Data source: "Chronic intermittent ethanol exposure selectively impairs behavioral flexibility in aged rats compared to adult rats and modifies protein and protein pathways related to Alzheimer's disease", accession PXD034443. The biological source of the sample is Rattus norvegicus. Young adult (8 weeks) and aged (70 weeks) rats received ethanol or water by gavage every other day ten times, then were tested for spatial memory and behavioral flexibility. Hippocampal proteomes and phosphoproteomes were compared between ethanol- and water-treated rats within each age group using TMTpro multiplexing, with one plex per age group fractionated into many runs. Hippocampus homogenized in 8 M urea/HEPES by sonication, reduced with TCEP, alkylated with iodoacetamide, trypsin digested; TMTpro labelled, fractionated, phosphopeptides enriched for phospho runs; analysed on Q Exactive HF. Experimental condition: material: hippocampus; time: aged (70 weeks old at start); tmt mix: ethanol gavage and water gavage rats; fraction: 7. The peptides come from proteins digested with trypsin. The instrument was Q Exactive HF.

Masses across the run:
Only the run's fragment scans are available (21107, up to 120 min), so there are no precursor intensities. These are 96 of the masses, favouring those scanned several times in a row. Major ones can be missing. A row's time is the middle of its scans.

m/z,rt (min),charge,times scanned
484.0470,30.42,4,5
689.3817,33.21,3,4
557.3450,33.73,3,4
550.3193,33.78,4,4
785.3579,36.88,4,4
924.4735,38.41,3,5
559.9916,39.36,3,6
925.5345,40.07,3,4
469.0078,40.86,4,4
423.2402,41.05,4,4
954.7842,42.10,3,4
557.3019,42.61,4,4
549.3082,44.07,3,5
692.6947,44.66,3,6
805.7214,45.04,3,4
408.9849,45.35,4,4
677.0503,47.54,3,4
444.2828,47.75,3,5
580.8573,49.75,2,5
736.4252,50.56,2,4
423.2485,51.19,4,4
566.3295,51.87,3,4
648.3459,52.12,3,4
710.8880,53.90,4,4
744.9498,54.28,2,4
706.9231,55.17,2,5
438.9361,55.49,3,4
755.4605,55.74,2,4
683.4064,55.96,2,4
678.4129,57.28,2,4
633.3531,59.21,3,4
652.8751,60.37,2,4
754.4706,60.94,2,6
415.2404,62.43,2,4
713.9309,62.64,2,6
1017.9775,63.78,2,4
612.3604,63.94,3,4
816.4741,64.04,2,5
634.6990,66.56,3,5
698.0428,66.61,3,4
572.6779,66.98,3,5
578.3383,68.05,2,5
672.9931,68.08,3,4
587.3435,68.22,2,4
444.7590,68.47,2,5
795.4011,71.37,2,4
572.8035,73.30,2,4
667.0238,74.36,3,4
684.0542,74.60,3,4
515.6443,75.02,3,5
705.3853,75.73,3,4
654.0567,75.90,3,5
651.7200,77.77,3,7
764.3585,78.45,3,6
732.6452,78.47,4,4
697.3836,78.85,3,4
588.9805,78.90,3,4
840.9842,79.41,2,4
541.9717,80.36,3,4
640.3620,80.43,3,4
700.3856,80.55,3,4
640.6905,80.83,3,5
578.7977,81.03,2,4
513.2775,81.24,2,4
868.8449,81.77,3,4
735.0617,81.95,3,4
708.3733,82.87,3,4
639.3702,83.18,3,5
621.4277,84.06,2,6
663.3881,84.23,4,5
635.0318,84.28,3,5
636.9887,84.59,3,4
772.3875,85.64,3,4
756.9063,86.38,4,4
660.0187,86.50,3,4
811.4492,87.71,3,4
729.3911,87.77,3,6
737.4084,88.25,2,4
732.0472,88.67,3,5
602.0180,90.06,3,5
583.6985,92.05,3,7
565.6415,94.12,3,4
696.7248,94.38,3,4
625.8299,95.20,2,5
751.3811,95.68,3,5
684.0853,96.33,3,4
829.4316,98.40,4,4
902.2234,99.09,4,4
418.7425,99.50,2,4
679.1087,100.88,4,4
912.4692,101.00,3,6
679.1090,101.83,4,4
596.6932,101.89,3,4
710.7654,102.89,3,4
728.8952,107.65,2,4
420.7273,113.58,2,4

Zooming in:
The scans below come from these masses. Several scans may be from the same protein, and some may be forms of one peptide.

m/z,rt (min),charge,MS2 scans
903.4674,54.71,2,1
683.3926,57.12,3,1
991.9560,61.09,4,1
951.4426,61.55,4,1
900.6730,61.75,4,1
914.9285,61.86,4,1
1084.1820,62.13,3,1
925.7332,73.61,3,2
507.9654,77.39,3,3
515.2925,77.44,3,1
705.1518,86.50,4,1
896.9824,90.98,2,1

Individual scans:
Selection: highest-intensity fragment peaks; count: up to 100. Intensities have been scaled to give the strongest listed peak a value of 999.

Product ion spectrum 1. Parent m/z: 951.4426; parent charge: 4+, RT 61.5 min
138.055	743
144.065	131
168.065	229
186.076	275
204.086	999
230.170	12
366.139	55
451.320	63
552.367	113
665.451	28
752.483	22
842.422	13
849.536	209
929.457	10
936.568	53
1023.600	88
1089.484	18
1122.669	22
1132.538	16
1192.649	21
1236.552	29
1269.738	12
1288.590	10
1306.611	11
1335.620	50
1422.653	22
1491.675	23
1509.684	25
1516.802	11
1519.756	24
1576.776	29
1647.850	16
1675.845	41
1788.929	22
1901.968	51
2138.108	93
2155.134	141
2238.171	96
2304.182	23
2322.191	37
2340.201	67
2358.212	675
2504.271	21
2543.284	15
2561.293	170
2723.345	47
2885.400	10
Ion assignments:
138.055,ox HexNAc fragment
144.065,ox HexNAc fragment
168.065,ox HexNAc-2H2O
186.076,ox HexNAc-H2O
204.086,ox HexNAc
366.139,ox HexHexNAc
451.320,y1
552.367,y2
665.451,y3
752.483,y4
849.536,y5
936.568,y6
1023.600,y7
1122.669,y8
1132.538,b7
1269.738,y9
1288.590,b9-H2O
1306.611,b9
1516.802,y11
2155.134,Y0
2358.212,Y1
2504.271,Y1+Fuc
2561.293,Y2
2723.345,Y3
2885.400,Y4
Peptide: [TMTpro]-GN[Glycan:HexNAc5Hex3Fuc1]YSC[Carbamidomethyl]FVSSPSITK[TMTpro]
ID confidence: 0.90

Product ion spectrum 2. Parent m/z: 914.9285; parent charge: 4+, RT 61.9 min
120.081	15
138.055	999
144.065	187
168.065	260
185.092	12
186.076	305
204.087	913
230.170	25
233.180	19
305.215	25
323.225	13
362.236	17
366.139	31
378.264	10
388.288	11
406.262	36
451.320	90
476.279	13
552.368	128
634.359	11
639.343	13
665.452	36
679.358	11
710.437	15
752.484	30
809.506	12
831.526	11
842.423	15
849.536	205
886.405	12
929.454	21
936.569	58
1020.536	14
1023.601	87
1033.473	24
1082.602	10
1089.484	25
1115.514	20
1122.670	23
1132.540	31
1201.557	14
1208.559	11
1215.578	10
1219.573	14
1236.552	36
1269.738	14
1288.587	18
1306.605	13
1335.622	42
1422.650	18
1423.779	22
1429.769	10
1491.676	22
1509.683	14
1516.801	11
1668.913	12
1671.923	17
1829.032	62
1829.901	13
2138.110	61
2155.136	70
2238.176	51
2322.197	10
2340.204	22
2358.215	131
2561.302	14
Ion assignments:
120.081,F immonium
138.055,ox HexNAc fragment
144.065,ox HexNAc fragment
168.065,ox HexNAc-2H2O
185.092,int(SP)
186.076,ox HexNAc-H2O
204.087,ox HexNAc
305.215,whole tag
362.236,b1
366.139,ox HexHexNAc
451.320,y1
476.279,b2
552.368,y2
639.343,b3
665.452,y3
752.484,y4
831.526,y5-H2O
849.536,y5
886.405,b5
936.569,y6
1023.601,y7
1033.473,b6
1115.514,b7-NH3
1122.670,y8
1132.540,b7
1201.557,b8-H2O
1219.573,b8
1269.738,y9
1288.587,b9-H2O
1306.605,b9
1429.769,y10
1516.801,y11
2155.136,Y0
2358.215,Y1
2561.302,Y2
Peptide: [TMTpro]-GN[Glycan:HexNAc5Hex3]YSC[Carbamidomethyl]FVSSPSITK[TMTpro]
ID confidence: 0.90

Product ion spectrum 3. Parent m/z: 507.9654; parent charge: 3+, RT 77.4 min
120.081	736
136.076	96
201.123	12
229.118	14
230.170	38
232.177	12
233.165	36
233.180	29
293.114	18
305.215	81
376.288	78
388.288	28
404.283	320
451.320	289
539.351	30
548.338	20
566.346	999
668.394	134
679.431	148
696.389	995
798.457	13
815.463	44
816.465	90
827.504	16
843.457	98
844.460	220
Ion assignments:
120.081,F immonium
136.076,Y immonium
201.123,int(LD-CO)
229.118,int(LD)
293.114,int(YE)
305.215,whole tag
376.288,a1
404.283,b1
451.320,y1
539.351,a2
548.338,y2-H2O
566.346,y2
668.394,a3
679.431,y3
696.389,b3
815.463,a4
843.457,b4
Peptide: [TMTpro]-VYEFLDK[TMTpro]
ID confidence: 0.99

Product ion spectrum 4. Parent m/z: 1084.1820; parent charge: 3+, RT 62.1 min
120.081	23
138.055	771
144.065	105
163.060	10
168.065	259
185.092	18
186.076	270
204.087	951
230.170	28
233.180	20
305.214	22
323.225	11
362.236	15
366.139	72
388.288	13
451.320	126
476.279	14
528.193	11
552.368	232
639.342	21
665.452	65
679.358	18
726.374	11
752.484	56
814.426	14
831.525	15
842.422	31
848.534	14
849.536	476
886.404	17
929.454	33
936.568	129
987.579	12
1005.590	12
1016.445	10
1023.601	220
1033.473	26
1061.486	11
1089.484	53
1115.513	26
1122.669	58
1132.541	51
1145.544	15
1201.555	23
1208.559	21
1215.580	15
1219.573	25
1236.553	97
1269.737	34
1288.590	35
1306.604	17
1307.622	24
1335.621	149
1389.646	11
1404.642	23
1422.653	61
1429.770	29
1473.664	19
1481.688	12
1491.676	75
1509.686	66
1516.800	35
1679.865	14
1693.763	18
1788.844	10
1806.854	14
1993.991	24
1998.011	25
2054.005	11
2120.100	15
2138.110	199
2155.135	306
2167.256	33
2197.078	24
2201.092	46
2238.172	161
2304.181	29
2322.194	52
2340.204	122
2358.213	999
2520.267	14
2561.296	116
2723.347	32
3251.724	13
Ion assignments:
120.081,F immonium
138.055,ox HexNAc fragment
144.065,ox HexNAc fragment
168.065,ox HexNAc-2H2O
185.092,int(SP)
186.076,ox HexNAc-H2O
204.087,ox HexNAc
305.214,whole tag
362.236,b1
366.139,ox HexHexNAc
451.320,y1
476.279,b2
528.193,ox Hex2HexNAc
552.368,y2
639.342,b3
665.452,y3
726.374,b4
752.484,y4
831.525,y5-H2O
849.536,y5
886.404,b5
936.568,y6
1005.590,y7-H2O
1016.445,b6-NH3
1023.601,y7
1033.473,b6
1115.513,b7-NH3
1122.669,y8
1132.541,b7
1201.555,b8-H2O
1219.573,b8
1269.737,y9
1288.590,b9-H2O
1306.604,b9
1429.770,y10
1473.664,b11-NH3
1516.800,y11
1679.865,y12
2155.135,Y0
2358.213,Y1
2561.296,Y2
2723.347,Y3
Peptide: [TMTpro]-GN[Glycan:HexNAc3Hex3]YSC[Carbamidomethyl]FVSSPSITK[TMTpro]
ID confidence: 0.90

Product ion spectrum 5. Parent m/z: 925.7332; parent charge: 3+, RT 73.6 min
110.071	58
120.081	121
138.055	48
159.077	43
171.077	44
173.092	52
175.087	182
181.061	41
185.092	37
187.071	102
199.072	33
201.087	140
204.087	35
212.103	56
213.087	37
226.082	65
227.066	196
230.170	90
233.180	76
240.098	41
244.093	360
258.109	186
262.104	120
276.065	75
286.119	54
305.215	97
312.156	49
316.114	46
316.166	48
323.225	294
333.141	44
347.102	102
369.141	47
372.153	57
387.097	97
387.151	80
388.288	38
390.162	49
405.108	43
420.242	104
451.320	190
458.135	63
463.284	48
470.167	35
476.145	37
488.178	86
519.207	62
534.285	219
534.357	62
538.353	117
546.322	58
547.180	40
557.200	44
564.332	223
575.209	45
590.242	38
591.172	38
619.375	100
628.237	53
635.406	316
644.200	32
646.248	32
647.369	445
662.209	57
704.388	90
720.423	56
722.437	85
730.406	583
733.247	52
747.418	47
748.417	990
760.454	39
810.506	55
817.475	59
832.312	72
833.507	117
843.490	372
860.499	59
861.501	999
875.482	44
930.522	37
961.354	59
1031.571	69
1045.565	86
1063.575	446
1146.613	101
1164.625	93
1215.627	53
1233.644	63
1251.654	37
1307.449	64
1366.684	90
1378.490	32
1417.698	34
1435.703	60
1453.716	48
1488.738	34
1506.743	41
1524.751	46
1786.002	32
Ion assignments:
159.077,int(SA)
173.092,int(AE-CO)
187.071,int(GE)
201.087,int(AE)
240.098,int(AGE-H2O)
244.093,y2-H2O
258.109,int(AGE)
262.104,y2
276.065,int(C[Carbamidomethyl]D)
305.215,whole tag
316.114,y3-NH3
316.166,int(LW[Oxidation])
333.141,y3
347.102,int(C[Carbamidomethyl]DA)
372.153,y4-H2O
387.097,int(EC[Carbamidomethyl]D-H2O)
387.151,int(AGEE)
390.162,y4
405.108,int(EC[Carbamidomethyl]D)
420.242,b1
476.145,int(GEEC[Carbamidomethyl])
519.207,y5
534.285,b2
590.242,y6
619.375,a3
647.369,b3
720.423,a4
730.406,b4-H2O
748.417,b4
833.507,a5
843.490,b5-H2O
861.501,b5
1045.565,b6-H2O
1063.575,b6
1146.613,b7-H2O
1164.625,b7
1233.644,b8-H2O
1251.654,b8
1366.684,b9
1435.703,b10-H2O
1453.716,b10
1506.743,b11-H2O
1524.751,b11
Peptide: [TMTpro]-DNLTLW[Oxidation]TSDSAGEEC[Carbamidomethyl]DAAEGAEN
ID confidence: 0.90

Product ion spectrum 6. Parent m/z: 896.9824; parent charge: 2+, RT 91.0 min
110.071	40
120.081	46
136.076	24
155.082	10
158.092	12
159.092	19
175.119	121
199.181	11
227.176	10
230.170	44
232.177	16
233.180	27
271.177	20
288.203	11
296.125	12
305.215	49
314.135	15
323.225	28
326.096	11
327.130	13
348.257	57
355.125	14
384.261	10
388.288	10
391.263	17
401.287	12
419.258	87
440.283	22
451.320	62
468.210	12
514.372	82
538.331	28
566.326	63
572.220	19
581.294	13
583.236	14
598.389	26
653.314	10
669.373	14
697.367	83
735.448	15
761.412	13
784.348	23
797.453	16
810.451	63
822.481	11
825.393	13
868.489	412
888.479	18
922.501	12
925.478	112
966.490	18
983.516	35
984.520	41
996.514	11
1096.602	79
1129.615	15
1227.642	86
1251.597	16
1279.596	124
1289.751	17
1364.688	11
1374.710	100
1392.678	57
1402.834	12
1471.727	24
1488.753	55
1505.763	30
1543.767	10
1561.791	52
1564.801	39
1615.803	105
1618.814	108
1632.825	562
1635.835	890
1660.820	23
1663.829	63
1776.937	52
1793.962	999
Ion assignments:
120.081,F immonium
158.092,y1-NH3
175.119,y1
271.177,y2-NH3
288.203,y2
305.215,whole tag
355.125,int(AN[Ammonia-loss]GE)
384.261,y3-NH3
391.263,a1
401.287,y3
419.258,b1
514.372,y4
538.331,a2
566.326,b2
669.373,a3
697.367,b3
797.453,y7
810.451,b4
868.489,y8
888.479,parent-NH3++
925.478,b5
966.490,y9-NH3
983.516,y9
984.520,y9 isotope
996.514,b6
1096.602,y10
1227.642,y11
1251.597,a9
1279.596,b9
1364.688,a10
1374.710,y12
1392.678,b10
1505.763,b11
Peptide: [TMTpro]-NFMLDAN[Ammonia-loss]GELLIR
ID confidence: 0.70
Other possibilities: something unlisted (0.30)

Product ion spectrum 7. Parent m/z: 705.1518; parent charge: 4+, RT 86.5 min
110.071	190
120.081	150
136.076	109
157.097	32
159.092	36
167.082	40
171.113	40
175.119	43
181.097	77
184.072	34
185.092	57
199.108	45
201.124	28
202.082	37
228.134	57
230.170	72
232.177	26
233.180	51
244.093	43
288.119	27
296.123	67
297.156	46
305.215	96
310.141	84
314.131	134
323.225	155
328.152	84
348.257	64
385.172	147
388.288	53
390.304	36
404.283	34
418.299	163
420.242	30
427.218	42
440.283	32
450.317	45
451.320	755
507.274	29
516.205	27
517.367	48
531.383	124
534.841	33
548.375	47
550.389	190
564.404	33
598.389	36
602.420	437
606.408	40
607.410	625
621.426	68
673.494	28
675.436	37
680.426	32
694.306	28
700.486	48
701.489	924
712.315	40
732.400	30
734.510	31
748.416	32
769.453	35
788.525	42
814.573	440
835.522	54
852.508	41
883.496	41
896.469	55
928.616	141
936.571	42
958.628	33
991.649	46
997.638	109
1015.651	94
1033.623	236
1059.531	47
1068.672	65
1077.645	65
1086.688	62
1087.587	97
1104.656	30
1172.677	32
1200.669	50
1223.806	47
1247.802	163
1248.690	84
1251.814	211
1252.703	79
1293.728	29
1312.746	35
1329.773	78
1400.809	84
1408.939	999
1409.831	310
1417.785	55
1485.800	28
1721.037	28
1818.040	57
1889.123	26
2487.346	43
Ion assignments:
157.097,int(VG)
167.082,int(PS-H2O)
171.113,int(AV)
181.097,int(PT-H2O)
184.072,int(NS-H2O)
185.092,int(PS)
199.108,int(PT)
202.082,int(NS)
228.134,int(IN)
244.093,int(QD)
288.119,int(SEA)
305.215,whole tag
310.141,int(PTE-H2O)
328.152,int(PTE)
385.172,int(APSE)
390.304,a1
418.299,b1
427.218,int(PTEV)
451.320,y1
531.383,b2
550.389,y2
602.420,b3
607.410,y3
673.494,a4
701.489,b4
814.573,b5
835.522,y5
928.616,b6
936.571,y6
997.638,b7-H2O
1015.651,b7
1033.623,y7
1068.672,b8-H2O
1086.688,b8
1104.656,y8
1312.746,b10-NH3
1329.773,b10
1400.809,b11
1417.785,y11
Peptide: [TMTpro]-LIAVINSAQDAPSEAPTEVGVK[TMTpro]
ID confidence: 0.99

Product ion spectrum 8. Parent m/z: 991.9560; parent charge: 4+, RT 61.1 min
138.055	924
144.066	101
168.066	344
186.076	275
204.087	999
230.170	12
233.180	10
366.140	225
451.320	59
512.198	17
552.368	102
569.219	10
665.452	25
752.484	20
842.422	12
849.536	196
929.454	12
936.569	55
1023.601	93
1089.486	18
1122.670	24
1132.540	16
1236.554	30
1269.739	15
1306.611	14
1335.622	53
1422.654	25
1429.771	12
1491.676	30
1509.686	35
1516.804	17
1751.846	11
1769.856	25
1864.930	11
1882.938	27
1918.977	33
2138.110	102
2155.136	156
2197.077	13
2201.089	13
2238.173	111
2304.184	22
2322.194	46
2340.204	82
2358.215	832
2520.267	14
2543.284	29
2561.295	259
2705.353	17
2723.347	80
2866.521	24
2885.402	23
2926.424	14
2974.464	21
Ion assignments:
138.055,ox HexNAc fragment
144.066,ox HexNAc fragment
168.066,ox HexNAc-2H2O
186.076,ox HexNAc-H2O
204.087,ox HexNAc
366.140,ox HexHexNAc
451.320,y1
512.198,ox HexHexNAcFuc
552.368,y2
665.452,y3
752.484,y4
849.536,y5
936.569,y6
1023.601,y7
1122.670,y8
1132.540,b7
1269.739,y9
1306.611,b9
1429.771,y10
1516.804,y11
2155.136,Y0
2358.215,Y1
2561.295,Y2
2723.347,Y3
2885.402,Y4
Peptide: [TMTpro]-GN[Glycan:HexNAc5Hex4Fuc1]YSC[Carbamidomethyl]FVSSPSITK[TMTpro]
ID confidence: 0.90

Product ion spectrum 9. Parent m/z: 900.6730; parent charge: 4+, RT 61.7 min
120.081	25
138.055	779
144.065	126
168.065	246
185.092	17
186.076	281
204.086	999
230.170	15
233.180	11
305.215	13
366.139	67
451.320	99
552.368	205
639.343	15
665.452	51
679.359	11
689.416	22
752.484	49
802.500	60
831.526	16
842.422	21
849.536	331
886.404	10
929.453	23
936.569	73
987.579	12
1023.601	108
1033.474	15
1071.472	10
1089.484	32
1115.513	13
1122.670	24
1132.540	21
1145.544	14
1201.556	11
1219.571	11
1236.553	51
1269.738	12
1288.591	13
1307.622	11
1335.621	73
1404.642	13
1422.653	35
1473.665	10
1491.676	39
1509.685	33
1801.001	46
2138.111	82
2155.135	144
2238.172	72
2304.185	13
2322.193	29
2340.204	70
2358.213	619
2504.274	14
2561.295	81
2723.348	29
Ion assignments:
120.081,F immonium
138.055,ox HexNAc fragment
144.065,ox HexNAc fragment
168.065,ox HexNAc-2H2O
185.092,int(SP)
186.076,ox HexNAc-H2O
204.086,ox HexNAc
305.215,whole tag
366.139,ox HexHexNAc
451.320,y1
552.368,y2
639.343,b3
665.452,y3
752.484,y4
831.526,y5-H2O
849.536,y5
886.404,b5
936.569,y6
1023.601,y7
1033.474,b6
1115.513,b7-NH3
1122.670,y8
1132.540,b7
1201.556,b8-H2O
1219.571,b8
1269.738,y9
1288.591,b9-H2O
1473.665,b11-NH3
2155.135,Y0
2358.213,Y1
2504.274,Y1+Fuc
2561.295,Y2
2723.348,Y3
Peptide: [TMTpro]-GN[Glycan:HexNAc4Hex3Fuc1]YSC[Carbamidomethyl]FVSSPSITK[TMTpro]
ID confidence: 0.90

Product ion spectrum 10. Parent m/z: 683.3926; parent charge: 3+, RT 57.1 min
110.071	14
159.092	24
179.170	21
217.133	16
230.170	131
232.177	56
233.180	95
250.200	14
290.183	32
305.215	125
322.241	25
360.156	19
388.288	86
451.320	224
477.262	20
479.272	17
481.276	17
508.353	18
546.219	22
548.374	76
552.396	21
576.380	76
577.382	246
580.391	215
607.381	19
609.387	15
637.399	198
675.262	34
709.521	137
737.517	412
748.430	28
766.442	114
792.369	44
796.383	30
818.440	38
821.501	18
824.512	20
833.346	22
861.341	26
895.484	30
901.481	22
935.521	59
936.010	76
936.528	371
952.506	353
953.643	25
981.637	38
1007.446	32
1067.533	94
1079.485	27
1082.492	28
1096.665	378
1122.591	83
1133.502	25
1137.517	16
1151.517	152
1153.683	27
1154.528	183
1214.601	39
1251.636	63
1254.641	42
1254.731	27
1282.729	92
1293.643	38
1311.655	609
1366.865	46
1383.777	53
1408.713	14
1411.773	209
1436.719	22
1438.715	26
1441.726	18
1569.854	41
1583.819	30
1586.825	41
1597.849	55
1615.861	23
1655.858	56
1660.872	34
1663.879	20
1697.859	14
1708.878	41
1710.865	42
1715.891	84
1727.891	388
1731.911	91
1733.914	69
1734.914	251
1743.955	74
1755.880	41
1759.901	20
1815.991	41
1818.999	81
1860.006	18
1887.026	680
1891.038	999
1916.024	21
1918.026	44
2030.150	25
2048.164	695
Ion assignments:
159.092,W immonium
305.215,whole tag
360.156,int(PFD)
451.320,y1
546.219,int(PFDGE)
637.399,y2
675.262,int(PFDGEE)
709.521,a1
737.517,b1
748.430,y3-H2O
766.442,y3
895.484,y4
952.506,y5
953.643,a3
981.637,b3
1067.533,y6
1096.665,b4
1153.683,b5
1214.601,y7
1254.731,a6
1282.729,b6
1293.643,y8-H2O
1311.655,y8
1383.777,a7
1411.773,b7
1569.854,a8
1597.849,b8
2048.164,parent
Peptide: [TMTpro]-K[TMTpro]PFDGEEWK[TMTpro]
ID confidence: 0.99

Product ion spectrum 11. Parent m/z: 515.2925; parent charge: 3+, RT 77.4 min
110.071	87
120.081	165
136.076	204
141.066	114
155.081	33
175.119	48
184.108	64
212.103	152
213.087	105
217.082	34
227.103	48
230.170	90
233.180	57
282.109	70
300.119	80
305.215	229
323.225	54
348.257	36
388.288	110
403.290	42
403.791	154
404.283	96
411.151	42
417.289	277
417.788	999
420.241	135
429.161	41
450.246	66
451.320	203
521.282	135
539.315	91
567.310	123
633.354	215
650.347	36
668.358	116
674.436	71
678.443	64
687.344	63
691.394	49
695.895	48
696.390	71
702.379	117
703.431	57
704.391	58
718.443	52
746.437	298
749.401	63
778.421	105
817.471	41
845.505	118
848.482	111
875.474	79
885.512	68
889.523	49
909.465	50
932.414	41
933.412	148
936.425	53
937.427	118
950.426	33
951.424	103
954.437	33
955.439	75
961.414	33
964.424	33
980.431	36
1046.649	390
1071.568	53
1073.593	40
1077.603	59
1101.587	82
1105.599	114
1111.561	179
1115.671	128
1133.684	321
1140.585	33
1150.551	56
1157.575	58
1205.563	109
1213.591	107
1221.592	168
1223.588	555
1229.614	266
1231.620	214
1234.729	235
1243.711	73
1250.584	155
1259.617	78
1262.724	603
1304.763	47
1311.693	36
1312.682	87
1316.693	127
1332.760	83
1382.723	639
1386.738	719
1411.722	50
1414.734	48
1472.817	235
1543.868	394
Ion assignments: nothing assigned
Peptide: not identified

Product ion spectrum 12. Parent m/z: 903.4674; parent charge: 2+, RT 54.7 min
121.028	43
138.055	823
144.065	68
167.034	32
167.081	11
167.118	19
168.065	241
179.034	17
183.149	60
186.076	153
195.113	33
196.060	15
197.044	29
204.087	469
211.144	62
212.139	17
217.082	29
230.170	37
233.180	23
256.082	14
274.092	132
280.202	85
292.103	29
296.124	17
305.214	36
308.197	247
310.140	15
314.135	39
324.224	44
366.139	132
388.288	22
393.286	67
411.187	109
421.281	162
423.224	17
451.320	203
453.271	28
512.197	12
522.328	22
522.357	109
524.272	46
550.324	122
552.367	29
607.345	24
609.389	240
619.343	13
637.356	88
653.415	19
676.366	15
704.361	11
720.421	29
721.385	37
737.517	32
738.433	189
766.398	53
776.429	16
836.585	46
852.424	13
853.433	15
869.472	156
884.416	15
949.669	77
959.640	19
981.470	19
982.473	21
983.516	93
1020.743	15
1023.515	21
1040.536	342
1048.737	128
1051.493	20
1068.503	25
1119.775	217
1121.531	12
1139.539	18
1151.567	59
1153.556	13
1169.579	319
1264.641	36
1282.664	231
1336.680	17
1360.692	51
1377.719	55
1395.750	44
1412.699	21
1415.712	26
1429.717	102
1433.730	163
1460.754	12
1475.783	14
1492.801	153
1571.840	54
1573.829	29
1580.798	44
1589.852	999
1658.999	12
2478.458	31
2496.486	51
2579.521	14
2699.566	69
Ion assignments:
167.118,int(PP-CO)
183.149,int(PI-CO)
195.113,int(PP)
211.144,int(PI)
217.082,b2
296.124,b3-H2O
305.214,whole tag
308.197,int(PPI)
310.140,int(DPP)
314.135,b3
411.187,b4
421.281,int(PPII)
423.224,int(DPPI)
451.320,y1
453.271,int(PIIE)
522.357,y2
524.272,b5
550.324,int(PPIIE)
607.345,int(PPIIEG)
609.389,y3
619.343,b6-H2O
637.356,b6
720.421,y4-H2O
738.433,y4
766.398,b7
869.472,y5
983.516,y6
1023.515,y7-NH3
1040.536,y7
1068.503,b10
1151.567,y8-H2O
1169.579,y8
1282.664,y9
1395.750,y10
1475.783,y11-NH3
1492.801,y11
1571.840,y12-H2O
1589.852,y12
Peptide: TDPPIIEGNMESAK[TMTpro]
ID confidence: 0.99

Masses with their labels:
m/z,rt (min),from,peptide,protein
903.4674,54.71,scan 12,TDPPIIEGNMESAK[TMTpro],Cntn1
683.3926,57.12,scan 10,[TMTpro]-K[TMTpro]PFDGEEWK[TMTpro],Cntn1
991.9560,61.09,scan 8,[TMTpro]-GN[Glycan:HexNAc5Hex4Fuc1]YSC[Carbamidomethyl]FVSSPSITK[TMTpro],Cntn1
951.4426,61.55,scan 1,[TMTpro]-GN[Glycan:HexNAc5Hex3Fuc1]YSC[Carbamidomethyl]FVSSPSITK[TMTpro],Cntn1
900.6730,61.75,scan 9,[TMTpro]-GN[Glycan:HexNAc4Hex3Fuc1]YSC[Carbamidomethyl]FVSSPSITK[TMTpro],Cntn1
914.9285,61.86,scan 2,[TMTpro]-GN[Glycan:HexNAc5Hex3]YSC[Carbamidomethyl]FVSSPSITK[TMTpro],Cntn1
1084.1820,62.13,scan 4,[TMTpro]-GN[Glycan:HexNAc3Hex3]YSC[Carbamidomethyl]FVSSPSITK[TMTpro],Cntn1
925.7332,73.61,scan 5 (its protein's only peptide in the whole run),[TMTpro]-DNLTLW[Oxidation]TSDSAGEEC[Carbamidomethyl]DAAEGAEN,Ywhaq (rests on one peptide)
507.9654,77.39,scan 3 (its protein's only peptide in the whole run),[TMTpro]-VYEFLDK[TMTpro],Psmd3 (rests on one peptide)
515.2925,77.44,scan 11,not assigned,-
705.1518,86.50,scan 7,[TMTpro]-LIAVINSAQDAPSEAPTEVGVK[TMTpro],Cntn1
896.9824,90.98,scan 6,[TMTpro]-NFMLDAN[Ammonia-loss]GELLIR (uncertain),"Cntn1, if the peptide is right"

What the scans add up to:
- Scans 1, 2, 4, 7, 8, 9, 10 and 12: 4 peptides of Contactin-1 (Cntn1, Q63198). These scans cover residues 207-220, 656-669, 749-757 and 799-820 of its 1021 residues. Scan 6 may belong here too.